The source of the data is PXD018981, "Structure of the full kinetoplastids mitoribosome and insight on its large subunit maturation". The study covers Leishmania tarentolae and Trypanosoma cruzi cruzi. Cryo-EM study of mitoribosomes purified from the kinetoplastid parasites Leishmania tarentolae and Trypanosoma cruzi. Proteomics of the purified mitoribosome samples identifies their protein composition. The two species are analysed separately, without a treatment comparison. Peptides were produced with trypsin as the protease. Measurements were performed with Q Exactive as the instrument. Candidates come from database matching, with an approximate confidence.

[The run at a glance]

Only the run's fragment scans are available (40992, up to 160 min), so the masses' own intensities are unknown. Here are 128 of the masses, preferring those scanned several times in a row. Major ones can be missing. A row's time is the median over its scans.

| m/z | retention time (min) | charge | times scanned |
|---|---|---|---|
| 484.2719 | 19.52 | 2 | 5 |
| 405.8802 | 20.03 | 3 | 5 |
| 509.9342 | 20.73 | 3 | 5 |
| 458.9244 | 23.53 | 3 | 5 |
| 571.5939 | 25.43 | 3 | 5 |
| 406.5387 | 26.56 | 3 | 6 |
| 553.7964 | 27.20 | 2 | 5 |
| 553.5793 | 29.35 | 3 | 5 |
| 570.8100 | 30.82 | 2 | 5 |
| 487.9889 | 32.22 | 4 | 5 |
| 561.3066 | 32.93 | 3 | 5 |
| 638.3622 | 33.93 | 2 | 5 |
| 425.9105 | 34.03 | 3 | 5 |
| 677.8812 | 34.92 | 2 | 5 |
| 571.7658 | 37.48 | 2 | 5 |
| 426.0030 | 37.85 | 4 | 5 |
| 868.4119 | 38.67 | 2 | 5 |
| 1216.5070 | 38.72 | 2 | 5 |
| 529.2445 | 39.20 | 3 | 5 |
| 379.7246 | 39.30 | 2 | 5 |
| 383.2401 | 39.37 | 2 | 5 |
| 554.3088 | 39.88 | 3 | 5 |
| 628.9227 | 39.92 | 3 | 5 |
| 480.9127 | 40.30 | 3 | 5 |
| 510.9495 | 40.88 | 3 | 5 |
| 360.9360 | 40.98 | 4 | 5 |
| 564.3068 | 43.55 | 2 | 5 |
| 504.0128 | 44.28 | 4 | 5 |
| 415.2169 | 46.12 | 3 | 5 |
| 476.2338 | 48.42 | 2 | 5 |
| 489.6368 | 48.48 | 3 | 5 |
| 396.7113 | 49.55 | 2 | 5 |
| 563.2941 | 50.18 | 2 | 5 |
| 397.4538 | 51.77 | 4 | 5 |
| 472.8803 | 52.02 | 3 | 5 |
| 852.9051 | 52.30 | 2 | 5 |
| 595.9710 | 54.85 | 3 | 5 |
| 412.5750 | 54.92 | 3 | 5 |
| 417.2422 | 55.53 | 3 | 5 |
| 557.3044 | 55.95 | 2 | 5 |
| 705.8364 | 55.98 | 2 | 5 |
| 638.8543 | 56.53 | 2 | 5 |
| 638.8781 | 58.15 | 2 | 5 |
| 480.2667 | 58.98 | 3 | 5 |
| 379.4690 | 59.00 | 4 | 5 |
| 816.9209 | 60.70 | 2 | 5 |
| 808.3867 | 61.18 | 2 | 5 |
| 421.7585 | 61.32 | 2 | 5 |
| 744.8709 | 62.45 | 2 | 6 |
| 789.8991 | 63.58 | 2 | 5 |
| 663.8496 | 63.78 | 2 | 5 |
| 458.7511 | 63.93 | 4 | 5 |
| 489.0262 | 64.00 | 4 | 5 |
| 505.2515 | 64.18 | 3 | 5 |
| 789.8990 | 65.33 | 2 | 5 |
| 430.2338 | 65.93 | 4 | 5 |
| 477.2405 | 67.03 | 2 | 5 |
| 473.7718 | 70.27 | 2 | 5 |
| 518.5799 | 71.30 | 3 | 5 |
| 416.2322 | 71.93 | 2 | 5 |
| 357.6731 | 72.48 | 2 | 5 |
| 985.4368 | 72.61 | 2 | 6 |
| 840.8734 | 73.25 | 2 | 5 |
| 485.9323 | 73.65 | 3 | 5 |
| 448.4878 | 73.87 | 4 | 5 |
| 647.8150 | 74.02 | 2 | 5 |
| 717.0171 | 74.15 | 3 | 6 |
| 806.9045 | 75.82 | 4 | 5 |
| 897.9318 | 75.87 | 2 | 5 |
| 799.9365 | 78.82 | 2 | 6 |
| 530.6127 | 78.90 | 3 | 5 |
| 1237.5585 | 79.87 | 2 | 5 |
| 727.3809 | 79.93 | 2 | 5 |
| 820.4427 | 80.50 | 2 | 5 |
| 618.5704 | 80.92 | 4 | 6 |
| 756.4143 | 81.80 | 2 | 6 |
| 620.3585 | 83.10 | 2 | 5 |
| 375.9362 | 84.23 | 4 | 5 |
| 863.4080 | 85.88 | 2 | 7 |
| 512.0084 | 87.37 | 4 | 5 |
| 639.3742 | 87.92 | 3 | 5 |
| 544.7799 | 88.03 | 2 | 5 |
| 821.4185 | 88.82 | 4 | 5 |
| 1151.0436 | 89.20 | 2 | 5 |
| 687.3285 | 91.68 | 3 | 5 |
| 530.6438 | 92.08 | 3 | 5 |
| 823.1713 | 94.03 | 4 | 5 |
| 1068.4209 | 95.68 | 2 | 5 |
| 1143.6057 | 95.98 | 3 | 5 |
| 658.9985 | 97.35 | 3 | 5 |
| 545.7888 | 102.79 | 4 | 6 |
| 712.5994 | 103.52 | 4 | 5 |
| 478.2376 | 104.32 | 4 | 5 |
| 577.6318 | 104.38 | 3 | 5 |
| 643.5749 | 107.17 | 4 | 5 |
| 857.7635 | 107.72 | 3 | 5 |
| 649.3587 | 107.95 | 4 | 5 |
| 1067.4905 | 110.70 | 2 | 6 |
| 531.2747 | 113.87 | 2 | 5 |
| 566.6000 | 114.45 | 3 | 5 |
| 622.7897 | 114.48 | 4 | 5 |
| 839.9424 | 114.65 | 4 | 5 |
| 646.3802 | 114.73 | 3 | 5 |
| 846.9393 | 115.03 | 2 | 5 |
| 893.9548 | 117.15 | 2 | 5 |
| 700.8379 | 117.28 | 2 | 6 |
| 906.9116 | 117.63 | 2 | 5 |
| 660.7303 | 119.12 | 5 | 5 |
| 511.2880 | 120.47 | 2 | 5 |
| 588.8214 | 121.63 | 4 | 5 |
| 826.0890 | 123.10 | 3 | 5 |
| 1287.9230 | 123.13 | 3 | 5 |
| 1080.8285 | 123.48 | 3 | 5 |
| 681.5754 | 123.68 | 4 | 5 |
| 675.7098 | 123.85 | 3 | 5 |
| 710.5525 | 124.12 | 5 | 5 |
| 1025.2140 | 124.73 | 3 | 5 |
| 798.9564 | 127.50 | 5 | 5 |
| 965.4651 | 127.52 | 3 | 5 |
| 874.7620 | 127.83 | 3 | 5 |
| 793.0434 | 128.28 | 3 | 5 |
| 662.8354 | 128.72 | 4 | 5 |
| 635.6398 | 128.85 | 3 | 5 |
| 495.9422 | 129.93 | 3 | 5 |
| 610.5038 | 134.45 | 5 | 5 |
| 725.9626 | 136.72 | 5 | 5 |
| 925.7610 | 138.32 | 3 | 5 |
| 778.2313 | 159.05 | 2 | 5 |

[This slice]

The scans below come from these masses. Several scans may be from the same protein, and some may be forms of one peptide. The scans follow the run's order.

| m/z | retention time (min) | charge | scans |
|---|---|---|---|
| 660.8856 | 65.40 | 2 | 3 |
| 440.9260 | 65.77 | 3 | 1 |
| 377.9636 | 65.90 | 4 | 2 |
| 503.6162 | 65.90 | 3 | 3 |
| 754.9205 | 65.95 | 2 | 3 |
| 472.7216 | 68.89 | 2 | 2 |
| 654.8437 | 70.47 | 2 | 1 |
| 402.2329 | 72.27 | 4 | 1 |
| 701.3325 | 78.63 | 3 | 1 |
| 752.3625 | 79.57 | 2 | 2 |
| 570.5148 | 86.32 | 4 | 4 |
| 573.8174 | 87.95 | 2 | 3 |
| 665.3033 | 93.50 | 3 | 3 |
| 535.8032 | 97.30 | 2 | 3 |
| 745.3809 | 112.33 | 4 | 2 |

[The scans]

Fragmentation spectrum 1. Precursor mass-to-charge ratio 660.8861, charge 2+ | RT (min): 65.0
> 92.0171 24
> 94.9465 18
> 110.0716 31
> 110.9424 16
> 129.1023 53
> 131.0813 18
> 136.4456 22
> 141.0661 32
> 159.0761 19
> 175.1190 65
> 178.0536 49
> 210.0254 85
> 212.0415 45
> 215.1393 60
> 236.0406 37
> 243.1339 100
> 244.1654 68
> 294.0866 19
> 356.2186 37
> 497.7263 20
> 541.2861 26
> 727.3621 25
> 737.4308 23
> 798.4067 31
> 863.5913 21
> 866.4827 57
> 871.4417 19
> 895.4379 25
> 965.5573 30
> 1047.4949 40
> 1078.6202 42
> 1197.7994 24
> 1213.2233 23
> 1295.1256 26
Assignments:
y2: 244.1654
y6: 737.4308
y7: 866.4827
y8: 965.5573
y9: 1078.6202
b2: 243.1339
b3: 356.2186
y1-H2O: 129.1023
a2: 215.1393
immonium H: 110.0716
Potential peptides: {"LELVESIRHPK": 0.99}
From: KOW domain-containing protein (LtaPh_2517100, A0A640KIY1)

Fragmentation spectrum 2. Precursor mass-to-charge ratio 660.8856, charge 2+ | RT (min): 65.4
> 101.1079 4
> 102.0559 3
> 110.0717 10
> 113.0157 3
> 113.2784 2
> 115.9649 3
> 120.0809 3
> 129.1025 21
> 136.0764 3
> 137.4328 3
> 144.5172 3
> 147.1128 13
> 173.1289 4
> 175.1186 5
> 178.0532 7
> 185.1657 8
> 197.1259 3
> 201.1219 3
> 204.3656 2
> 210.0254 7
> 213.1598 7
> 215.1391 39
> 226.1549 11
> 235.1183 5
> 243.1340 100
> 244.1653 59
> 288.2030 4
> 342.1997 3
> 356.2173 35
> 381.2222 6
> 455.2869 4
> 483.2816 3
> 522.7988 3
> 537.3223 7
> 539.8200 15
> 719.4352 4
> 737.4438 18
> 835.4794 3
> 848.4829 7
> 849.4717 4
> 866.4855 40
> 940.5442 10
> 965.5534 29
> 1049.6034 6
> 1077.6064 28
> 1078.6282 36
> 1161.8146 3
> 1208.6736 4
Same precursor as scan 1 and at about the same time. Shared peaks include scan 1's b2, b3, y2, y6, y7, y8 and y9.
Assignments:
y1: 147.1128
y2: 244.1653
y3: 381.2222
y4: 537.3223
y6: 737.4438
y7: 866.4855
y8: 965.5534
y8++: 483.2816
y9: 1078.6282
y9++: 539.8200
b2: 243.1340
b3: 356.2173
b4: 455.2869
b8: 940.5442
b9: 1077.6064
y1-H2O: 129.1025
y2-H2O: 226.1549
y6-H2O: 719.4352
y7-H2O: 848.4829
a2: 215.1391
a9: 1049.6034
internal SI-CO: 173.1289
internal LV-CO: 185.1657
internal SI: 201.1219
internal LV: 213.1598
internal HP: 235.1183
internal ELV: 342.1997
immonium K: 101.1079
immonium E: 102.0559
immonium H: 110.0717
Potential peptides: {"LELVESIRHPK": 0.99}
From: KOW domain-containing protein (LtaPh_2517100, A0A640KIY1)

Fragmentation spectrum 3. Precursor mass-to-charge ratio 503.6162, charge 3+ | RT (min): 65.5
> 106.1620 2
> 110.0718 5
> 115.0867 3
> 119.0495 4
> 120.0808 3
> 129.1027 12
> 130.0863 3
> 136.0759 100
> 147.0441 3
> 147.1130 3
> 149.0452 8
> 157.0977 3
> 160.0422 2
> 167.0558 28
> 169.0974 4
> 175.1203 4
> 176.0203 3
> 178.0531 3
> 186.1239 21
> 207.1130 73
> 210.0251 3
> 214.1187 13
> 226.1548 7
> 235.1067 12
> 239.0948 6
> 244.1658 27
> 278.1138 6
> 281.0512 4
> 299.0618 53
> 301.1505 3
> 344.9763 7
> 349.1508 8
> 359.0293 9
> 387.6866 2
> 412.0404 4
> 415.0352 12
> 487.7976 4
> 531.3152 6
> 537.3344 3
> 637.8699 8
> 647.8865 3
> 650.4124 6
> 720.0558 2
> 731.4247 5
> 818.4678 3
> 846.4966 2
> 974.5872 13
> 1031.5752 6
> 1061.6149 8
Assignments:
y1: 147.1130
y2: 244.1658
y5: 650.4124
y8: 974.5872
y8++: 487.7976
y9: 1061.6149
y9++: 531.3152
y11++: 637.8699
b2: 235.1067
b3: 349.1508
y1-H2O: 129.1027
y1-NH3: 130.0863
y2-H2O: 226.1548
a2: 207.1130
internal NV-CO: 186.1239
internal NV: 214.1187
internal YN: 278.1138
internal NVS: 301.1505
immonium H: 110.0718
immonium Y: 136.0759
Potential peptides: {"AYNVSPNLLRHPK": 0.99}
From: KOW domain-containing protein (LtaPh_2517100, A0A640KIY1)

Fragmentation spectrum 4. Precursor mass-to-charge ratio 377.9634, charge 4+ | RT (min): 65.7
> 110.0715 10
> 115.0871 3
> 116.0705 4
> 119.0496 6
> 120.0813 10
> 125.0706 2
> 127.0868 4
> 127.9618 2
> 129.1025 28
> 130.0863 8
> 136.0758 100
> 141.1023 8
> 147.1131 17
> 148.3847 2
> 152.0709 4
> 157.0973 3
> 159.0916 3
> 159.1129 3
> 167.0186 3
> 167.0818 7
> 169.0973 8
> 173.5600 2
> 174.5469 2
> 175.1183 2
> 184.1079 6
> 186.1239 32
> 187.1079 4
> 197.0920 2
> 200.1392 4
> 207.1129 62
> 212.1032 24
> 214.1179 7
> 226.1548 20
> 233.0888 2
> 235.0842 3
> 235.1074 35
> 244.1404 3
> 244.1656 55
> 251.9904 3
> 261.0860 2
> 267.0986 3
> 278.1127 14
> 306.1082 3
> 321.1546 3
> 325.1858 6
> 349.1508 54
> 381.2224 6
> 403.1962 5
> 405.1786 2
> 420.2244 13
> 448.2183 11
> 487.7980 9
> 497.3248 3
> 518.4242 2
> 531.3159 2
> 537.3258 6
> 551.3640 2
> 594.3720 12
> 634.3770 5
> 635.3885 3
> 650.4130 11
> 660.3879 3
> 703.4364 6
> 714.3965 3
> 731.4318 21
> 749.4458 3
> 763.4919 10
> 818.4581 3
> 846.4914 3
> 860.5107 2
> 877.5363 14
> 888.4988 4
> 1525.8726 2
The same neutral mass as scan 3, in a different charge state and at about the same time. Shared peaks include scan 3's b2, b3, y1, y2, y5, y8++ and y9++.
Assignments:
y1: 147.1131
y2: 244.1656
y3: 381.2224
y4: 537.3258
y5: 650.4130
y6: 763.4919
y7: 877.5363
y8++: 487.7980
y9++: 531.3159
b2: 235.1074
b3: 349.1508
b4: 448.2183
y1-H2O: 129.1025
y1-NH3: 130.0863
y2-H2O: 226.1548
y7-NH3: 860.5107
a2: 207.1129
a3: 321.1546
a4: 420.2244
internal VS-CO: 159.1129
internal VS-H2O: 169.0973
internal PN-CO: 184.1079
internal NV-CO: 186.1239
internal VS: 187.1079
internal PN: 212.1032
internal NV: 214.1179
internal YN: 278.1127
internal PNL: 325.1858
internal PNLLR: 594.3720
internal PNLLRH: 731.4318
immonium H: 110.0715
immonium Y: 136.0758
Potential peptides: {"AYNVSPNLLRHPK": 0.99}
From: KOW domain-containing protein (LtaPh_2517100, A0A640KIY1)

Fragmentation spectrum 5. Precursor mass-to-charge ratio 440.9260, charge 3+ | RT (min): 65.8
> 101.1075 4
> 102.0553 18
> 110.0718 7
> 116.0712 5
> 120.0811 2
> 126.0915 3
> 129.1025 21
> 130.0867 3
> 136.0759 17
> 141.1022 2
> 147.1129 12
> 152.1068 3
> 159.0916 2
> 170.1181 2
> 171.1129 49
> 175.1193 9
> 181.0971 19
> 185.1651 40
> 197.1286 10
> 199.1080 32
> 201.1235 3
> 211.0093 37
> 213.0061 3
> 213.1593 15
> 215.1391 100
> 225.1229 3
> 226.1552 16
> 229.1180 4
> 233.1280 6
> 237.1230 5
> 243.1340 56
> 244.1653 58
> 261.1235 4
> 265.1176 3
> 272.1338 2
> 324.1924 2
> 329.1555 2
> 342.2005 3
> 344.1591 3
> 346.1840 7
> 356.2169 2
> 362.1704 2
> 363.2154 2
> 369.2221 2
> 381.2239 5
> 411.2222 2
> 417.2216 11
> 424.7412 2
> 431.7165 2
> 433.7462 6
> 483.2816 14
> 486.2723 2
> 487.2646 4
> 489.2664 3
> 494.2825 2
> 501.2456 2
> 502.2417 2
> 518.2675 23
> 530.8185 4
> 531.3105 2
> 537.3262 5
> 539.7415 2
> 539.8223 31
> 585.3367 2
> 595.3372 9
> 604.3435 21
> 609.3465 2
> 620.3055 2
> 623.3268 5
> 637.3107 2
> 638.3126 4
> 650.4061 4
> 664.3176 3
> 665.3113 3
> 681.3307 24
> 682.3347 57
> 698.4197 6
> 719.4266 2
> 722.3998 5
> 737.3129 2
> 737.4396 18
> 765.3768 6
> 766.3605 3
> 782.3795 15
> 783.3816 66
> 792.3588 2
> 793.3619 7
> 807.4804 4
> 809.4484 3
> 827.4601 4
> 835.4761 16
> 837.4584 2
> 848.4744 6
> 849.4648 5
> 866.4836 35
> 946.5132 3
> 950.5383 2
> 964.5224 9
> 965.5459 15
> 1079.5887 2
The same neutral mass as scan 2, in a different charge state and at about the same time. Shared peaks include that scan's y2, y3, y4, y6, y7, y8, y8++ and y9++.
Assignments:
y1: 147.1129
y2: 244.1653
y3: 381.2239
y4: 537.3262
y5: 650.4061
y6: 737.4396
y6++: 369.2221
y7: 866.4836
y7++: 433.7462
y8: 965.5459
y8++: 483.2816
y9++: 539.8223
y10++: 604.3435
b2: 243.1340
b3: 356.2169
y1-H2O: 129.1025
y1-NH3: 130.0867
y2-H2O: 226.1552
y3-H2O: 363.2154
y6-H2O: 719.4266
y7-H2O: 848.4744
y7-NH3: 849.4648
y7-H2O++: 424.7412
y9-H2O++: 530.8185
y9-NH3++: 531.3105
y10-H2O++: 595.3372
b2-H2O: 225.1229
a2: 215.1391
internal ELV-H2O: 324.1924
internal ELV: 342.2005
internal SIRH: 494.2825
immonium K: 101.1075
immonium E: 102.0553
immonium H: 110.0718
Potential peptides: {"LELVESIRHPK": 0.99}
From: KOW domain-containing protein (LtaPh_2517100, A0A640KIY1)

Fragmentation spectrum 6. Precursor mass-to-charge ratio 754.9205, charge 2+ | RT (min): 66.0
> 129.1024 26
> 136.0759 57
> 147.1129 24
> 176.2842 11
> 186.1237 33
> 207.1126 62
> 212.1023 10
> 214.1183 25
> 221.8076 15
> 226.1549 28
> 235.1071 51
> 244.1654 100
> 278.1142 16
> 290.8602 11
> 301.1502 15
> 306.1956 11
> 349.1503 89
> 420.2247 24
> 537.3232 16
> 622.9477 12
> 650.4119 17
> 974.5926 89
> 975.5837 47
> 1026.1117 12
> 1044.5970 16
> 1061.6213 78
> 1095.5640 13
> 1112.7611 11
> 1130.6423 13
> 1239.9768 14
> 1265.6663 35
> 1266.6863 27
The same neutral mass as scan 3, at another charge and at about the same time. Recurring here: scan 3's b2, b3, y1, y2, y5, y8 and y9.
Assignments:
y1: 147.1129
y2: 244.1654
y4: 537.3232
y5: 650.4119
y8: 974.5926
y9: 1061.6213
b2: 235.1071
b3: 349.1503
b11: 1265.6663
y1-H2O: 129.1024
y2-H2O: 226.1549
y9-NH3: 1044.5970
a2: 207.1126
internal NV-CO: 186.1237
internal PN: 212.1023
internal NV: 214.1183
internal YN: 278.1142
internal NVS: 301.1502
immonium Y: 136.0759
Potential peptides: {"AYNVSPNLLRHPK": 0.99}
From: KOW domain-containing protein (LtaPh_2517100, A0A640KIY1)

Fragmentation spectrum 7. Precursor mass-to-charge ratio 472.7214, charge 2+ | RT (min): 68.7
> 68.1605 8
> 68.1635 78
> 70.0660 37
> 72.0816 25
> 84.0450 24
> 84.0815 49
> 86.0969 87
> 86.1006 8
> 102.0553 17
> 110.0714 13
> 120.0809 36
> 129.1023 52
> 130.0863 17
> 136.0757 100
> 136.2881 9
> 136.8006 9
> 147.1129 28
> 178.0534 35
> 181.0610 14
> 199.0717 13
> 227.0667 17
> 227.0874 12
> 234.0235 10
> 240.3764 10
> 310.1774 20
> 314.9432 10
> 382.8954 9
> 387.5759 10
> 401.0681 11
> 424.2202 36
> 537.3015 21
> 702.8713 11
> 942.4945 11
Assignments:
y1: 147.1129
y2: 310.1774
y3: 424.2202
y4: 537.3015
y1-H2O: 129.1023
y1-NH3: 130.0863
b2-H2O: 227.0667
a1: 102.0553
immonium E-H2O: 84.0450
immonium K-NH3: 84.0815
immonium L/I: 86.0969
immonium Y: 136.0757
Potential peptides: {"EDYLNYK": 0.98}
From: Uncharacterized protein (LtaPh_2809900, A0A640KKK0)

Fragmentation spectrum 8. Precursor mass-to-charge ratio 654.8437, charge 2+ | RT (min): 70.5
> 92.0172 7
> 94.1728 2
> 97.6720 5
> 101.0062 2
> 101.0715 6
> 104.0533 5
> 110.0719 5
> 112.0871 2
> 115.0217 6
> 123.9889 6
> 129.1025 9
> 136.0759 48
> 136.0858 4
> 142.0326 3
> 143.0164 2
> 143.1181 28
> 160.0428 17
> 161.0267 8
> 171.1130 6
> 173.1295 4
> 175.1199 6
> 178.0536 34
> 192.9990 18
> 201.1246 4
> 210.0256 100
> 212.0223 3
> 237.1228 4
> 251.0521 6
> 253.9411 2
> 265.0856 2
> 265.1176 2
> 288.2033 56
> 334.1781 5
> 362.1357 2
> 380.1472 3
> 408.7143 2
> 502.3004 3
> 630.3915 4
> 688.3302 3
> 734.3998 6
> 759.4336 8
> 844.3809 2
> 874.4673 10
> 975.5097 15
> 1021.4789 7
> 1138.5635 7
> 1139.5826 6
Assignments:
y1: 175.1199
y2: 288.2033
y4: 502.3004
y5: 630.3915
y6: 759.4336
y7: 874.4673
y8: 975.5097
y9: 1138.5635
b2: 171.1130
b3: 334.1781
b9: 1021.4789
a2: 143.1181
internal YT-CO: 237.1228
internal YT: 265.1176
internal YTD-H2O: 362.1357
internal YTD: 380.1472
immonium R-NH3: 112.0871
immonium Y: 136.0759
Potential peptides: {"GIYTDEKVDLR": 0.99}
From: KOW domain-containing protein (LtaPh_2517100, A0A640KIY1)

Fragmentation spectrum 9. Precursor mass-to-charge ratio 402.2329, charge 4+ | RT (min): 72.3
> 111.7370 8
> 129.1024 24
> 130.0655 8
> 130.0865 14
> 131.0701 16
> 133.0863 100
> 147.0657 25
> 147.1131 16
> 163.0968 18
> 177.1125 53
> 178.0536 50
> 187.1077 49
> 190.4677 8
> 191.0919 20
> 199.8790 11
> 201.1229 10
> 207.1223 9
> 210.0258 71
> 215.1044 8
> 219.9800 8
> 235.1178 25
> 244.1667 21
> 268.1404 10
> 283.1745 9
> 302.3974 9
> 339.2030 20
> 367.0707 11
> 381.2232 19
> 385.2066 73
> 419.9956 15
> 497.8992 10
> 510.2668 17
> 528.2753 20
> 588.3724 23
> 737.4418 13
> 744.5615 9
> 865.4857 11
Against scan 1, this peptide measures about 285.14 Da heavier. Recurring here: scan 1's y2 and y6. Shifted by that mass: that scan's b2 to 528.2753 (b4 here).
Assignments:
y1: 147.1131
y2: 244.1667
y3: 381.2232
y6: 737.4418
b4: 528.2753
y1-H2O: 129.1024
y1-NH3: 130.0865
b2-H2O: 268.1404
b4-H2O: 510.2668
Potential peptides: {"ERLELVESIRHPK": 0.90}
From: KOW domain-containing protein (LtaPh_2517100, A0A640KIY1)

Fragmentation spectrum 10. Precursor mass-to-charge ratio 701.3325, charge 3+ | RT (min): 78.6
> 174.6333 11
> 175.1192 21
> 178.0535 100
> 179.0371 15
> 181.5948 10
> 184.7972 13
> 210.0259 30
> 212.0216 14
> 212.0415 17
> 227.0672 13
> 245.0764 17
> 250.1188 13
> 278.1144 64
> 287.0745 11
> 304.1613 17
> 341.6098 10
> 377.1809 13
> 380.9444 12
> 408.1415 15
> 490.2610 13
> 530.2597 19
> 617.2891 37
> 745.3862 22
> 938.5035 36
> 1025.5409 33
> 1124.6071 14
Assignments:
y1: 175.1192
y2: 304.1613
y4: 530.2597
y5: 617.2891
y6: 745.3862
b2: 245.0764
b3: 408.1415
b2-H2O: 227.0672
Potential peptides: {"EDYLNYKNSMVKSPEER": 0.90}
From: Uncharacterized protein (LtaPh_2809900, A0A640KKK0)
Probable second peptide in the scan: YNVSPTHLSLRD (2+, m/z 701.36): b2 278.1144, b3 377.1809, y4 490.2610, y8 938.5035, y9 1025.5409, y10 1124.6071

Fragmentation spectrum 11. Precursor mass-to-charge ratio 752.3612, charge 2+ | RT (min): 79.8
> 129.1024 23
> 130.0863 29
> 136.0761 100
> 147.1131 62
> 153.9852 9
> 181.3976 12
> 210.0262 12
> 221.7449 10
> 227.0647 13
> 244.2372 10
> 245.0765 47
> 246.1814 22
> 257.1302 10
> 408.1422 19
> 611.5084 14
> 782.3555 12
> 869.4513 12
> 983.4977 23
Relative to scan 7, this peptide measures about 559.28 Da heavier. Recurring here: that scan's y1. Shifted by that mass: that scan's y2 to 869.4513 (y7 here), y3 to 983.4977 (y8 here).
Assignments:
y1: 147.1131
y2: 246.1814
y7: 869.4513
y8: 983.4977
b2: 245.0765
b3: 408.1422
y1-H2O: 129.1024
y1-NH3: 130.0863
b2-H2O: 227.0647
immonium Y: 136.0761
Potential peptides: {"EDYLNYKNSMVK": 0.99}
From: Uncharacterized protein (LtaPh_2809900, A0A640KKK0)

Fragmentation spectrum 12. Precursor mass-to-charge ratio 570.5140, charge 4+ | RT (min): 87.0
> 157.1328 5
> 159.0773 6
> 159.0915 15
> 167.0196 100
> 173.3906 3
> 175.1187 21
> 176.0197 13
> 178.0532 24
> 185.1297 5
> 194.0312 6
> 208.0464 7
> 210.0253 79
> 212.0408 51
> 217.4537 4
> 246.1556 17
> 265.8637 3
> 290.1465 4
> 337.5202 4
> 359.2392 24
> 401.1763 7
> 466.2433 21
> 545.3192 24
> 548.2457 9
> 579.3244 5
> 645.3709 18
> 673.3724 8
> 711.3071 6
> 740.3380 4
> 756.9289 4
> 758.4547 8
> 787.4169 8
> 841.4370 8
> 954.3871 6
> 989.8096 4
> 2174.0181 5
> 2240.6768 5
Assignments:
y1: 175.1187
y2: 246.1556
y3: 359.2392
y4: 545.3192
y5: 673.3724
y6: 787.4169
b3: 401.1763
b4: 548.2457
b5: 711.3071
b7: 954.3871
immonium W: 159.0915
Potential peptides: {"ERDFYQDHTYHNQWIAR": 0.99}
From: KOW domain-containing protein (LtaPh_2517100, A0A640KIY1)

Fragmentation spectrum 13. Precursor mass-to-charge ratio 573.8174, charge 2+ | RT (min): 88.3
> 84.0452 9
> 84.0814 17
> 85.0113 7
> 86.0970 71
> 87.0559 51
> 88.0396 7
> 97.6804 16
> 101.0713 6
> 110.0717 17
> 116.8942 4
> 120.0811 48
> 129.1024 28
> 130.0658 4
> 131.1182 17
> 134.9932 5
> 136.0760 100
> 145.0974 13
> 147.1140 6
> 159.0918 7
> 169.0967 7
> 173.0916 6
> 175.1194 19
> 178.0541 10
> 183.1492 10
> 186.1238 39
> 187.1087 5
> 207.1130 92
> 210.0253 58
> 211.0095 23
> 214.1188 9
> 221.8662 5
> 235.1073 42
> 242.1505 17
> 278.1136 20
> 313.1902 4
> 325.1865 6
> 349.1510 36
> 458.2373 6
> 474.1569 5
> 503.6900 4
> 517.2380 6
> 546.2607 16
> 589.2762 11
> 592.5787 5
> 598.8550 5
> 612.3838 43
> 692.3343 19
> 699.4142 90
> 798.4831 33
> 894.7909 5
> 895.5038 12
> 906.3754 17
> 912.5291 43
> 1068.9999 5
Assignments:
y1: 175.1194
y5: 612.3838
y6: 699.4142
y7: 798.4831
y8: 912.5291
b2: 235.1073
b3: 349.1510
y8-NH3: 895.5038
b5-H2O: 517.2380
a2: 207.1130
internal VS-H2O: 169.0967
internal NV-CO: 186.1238
internal VS: 187.1087
internal NV: 214.1188
internal YN: 278.1136
internal PNL: 325.1865
immonium L/I: 86.0970
immonium N: 87.0559
immonium Y: 136.0760
Potential peptides: {"AYNVSPNLLR": 0.50, "AYNVSPNILR": 0.50}
From: KOW domain-containing protein (LtaPh_2517100, A0A640KIY1)

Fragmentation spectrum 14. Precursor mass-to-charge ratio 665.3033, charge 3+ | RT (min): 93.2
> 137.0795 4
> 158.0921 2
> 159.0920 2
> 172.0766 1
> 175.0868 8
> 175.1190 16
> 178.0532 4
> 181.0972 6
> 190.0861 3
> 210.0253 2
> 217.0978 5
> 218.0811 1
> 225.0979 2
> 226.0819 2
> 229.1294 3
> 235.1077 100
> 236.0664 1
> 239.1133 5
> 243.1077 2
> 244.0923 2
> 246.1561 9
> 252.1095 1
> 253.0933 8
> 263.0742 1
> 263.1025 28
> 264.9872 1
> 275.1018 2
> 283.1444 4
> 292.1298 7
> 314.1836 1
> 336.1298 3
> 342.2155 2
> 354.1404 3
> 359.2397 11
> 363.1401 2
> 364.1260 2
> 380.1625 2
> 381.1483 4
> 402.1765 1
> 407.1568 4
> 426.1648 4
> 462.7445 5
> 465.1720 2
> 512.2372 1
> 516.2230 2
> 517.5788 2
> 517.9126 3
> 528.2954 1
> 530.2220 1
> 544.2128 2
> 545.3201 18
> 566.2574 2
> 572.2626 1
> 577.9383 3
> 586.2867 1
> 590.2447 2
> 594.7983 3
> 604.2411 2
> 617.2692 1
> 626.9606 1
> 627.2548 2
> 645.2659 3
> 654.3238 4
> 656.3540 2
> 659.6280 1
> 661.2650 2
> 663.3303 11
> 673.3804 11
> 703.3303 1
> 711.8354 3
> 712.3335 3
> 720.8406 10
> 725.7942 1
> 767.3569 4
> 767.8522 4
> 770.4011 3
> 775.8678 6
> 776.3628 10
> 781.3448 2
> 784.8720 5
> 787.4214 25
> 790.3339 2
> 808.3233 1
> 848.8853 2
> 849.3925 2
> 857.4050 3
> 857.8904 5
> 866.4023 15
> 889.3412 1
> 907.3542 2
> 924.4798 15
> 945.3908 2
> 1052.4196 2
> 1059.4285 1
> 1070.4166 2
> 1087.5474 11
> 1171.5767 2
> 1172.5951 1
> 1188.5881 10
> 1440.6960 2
Compared with scan 12, this peptide measures about 285.14 Da lighter. The peaks in common include scan 12's y1, y2, y3, y4, y5 and y6. Shifted by that mass: that scan's b4 to 263.1025 (b2 here), b5 to 426.1648 (b3 here).
Assignments:
y1: 175.1190
y2: 246.1561
y3: 359.2397
y4: 545.3201
y5: 673.3804
y6: 787.4214
y7: 924.4798
y7++: 462.7445
y8: 1087.5474
y9: 1188.5881
y9++: 594.7983
y10++: 663.3303
y11++: 720.8406
y12++: 784.8720
y13++: 866.4023
y13+++: 577.9383
y14+++: 626.9606
b2: 263.1025
b3: 426.1648
b7: 907.3542
b8: 1070.4166
b9++: 604.2411
b10++: 661.2650
y1-NH3: 158.0921
y2-NH3: 229.1294
y3-NH3: 342.2155
y4-NH3: 528.2954
y5-NH3: 656.3540
y6-NH3: 770.4011
y9-NH3++: 586.2867
y10-H2O++: 654.3238
y11-H2O++: 711.8354
y11-NH3++: 712.3335
y12-H2O++: 775.8678
y12-NH3++: 776.3628
y13-H2O++: 857.4050
y13-NH3++: 857.8904
b7-H2O: 889.3412
b8-H2O: 1052.4196
a2: 235.1077
prec-NH3+++: 659.6280
internal DH-CO: 225.0979
internal HT: 239.1133
internal NQ: 243.1077
internal QD: 244.0923
internal HN: 252.1095
internal DH: 253.0933
internal YQ: 292.1298
internal DHT-H2O: 336.1298
internal DHT: 354.1404
internal QDH: 381.1483
internal HTY: 402.1765
internal YQD: 407.1568
internal TYHN: 516.2230
internal YQDH: 544.2128
immonium W: 159.0920
Potential peptides: {"DFYQDHTYHNQWIAR": 0.99}
From: KOW domain-containing protein (LtaPh_2517100, A0A640KIY1)

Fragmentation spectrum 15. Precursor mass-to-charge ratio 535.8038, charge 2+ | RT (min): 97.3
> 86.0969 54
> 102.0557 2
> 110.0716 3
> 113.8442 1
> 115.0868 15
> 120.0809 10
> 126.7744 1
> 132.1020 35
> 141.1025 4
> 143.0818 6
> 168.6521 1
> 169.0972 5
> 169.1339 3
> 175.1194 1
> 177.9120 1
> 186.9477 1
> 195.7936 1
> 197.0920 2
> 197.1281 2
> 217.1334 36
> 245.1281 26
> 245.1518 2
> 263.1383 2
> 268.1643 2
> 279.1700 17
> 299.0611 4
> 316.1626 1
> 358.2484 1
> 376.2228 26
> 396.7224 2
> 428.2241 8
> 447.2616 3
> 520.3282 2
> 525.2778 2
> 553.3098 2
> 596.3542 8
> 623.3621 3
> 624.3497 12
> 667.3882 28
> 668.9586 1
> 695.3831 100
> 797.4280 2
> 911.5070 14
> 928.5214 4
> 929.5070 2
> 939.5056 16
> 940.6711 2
Assignments:
y1: 132.1020
y2: 279.1700
y3: 376.2228
y4: 447.2616
y8: 928.5214
b2: 143.0818
b4: 428.2241
b5: 525.2778
b5++: 263.1383
b6: 624.3497
b7: 695.3831
b8++: 396.7224
b9: 939.5056
y8-NH3: 911.5070
a2: 115.0868
a6: 596.3542
a7: 667.3882
internal AP-CO: 141.1025
internal AP: 169.0972
internal PV-CO: 169.1339
internal PV: 197.1281
internal PF-CO: 217.1334
internal PF: 245.1281
internal PVA: 268.1643
internal APF: 316.1626
immonium L/I: 86.0969
immonium E: 102.0557
immonium F: 120.0809
Potential peptides: {"AAERPVAPFL": 0.99}
From: Uncharacterized protein (LtaPh_2809900, A0A640KKK0)

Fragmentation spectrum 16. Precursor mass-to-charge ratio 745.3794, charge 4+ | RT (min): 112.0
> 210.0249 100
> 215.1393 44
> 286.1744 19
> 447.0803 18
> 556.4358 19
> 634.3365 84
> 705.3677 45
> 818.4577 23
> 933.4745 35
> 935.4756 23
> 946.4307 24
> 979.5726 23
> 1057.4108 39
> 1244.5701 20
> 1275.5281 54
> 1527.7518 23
Assignments: none
Potential peptides: unknown

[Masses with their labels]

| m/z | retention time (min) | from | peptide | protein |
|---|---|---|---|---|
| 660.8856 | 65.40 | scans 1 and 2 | LELVESIRHPK | KOW domain-containing protein (A0A640KIY1) |
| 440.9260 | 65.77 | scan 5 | LELVESIRHPK | KOW domain-containing protein (A0A640KIY1) |
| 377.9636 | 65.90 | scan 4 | AYNVSPNLLRHPK | KOW domain-containing protein (A0A640KIY1) |
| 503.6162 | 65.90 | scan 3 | AYNVSPNLLRHPK | KOW domain-containing protein (A0A640KIY1) |
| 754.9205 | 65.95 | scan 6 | AYNVSPNLLRHPK | KOW domain-containing protein (A0A640KIY1) |
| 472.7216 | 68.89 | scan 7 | EDYLNYK | Uncharacterized protein (A0A640KKK0) |
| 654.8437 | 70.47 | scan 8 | GIYTDEKVDLR | KOW domain-containing protein (A0A640KIY1) |
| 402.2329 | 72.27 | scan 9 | ERLELVESIRHPK | KOW domain-containing protein (A0A640KIY1) |
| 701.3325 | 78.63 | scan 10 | EDYLNYKNSMVKSPEER | Uncharacterized protein (A0A640KKK0) |
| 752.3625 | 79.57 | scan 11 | EDYLNYKNSMVK | Uncharacterized protein (A0A640KKK0) |
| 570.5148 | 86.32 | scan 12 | ERDFYQDHTYHNQWIAR | KOW domain-containing protein (A0A640KIY1) |
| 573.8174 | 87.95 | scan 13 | AYNVSPNLLR (I or L uncertain) | KOW domain-containing protein (A0A640KIY1) |
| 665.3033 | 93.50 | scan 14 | DFYQDHTYHNQWIAR | KOW domain-containing protein (A0A640KIY1) |
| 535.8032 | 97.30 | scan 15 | AAERPVAPFL | Uncharacterized protein (A0A640KKK0) |
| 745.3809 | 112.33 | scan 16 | unknown | - |

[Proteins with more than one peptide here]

- Scans 1, 2, 3, 4, 5, 6, 8, 9, 12, 13 and 14: 7 peptides of KOW domain-containing protein (LtaPh_2517100, A0A640KIY1). These scans cover residues 21-33, 41-51 and 54-83 of its 293 residues.
- Scans 7, 10, 11 and 15: 4 peptides of Uncharacterized protein (LtaPh_2809900, A0A640KKK0). These scans cover residues 163-189 of its 189 residues.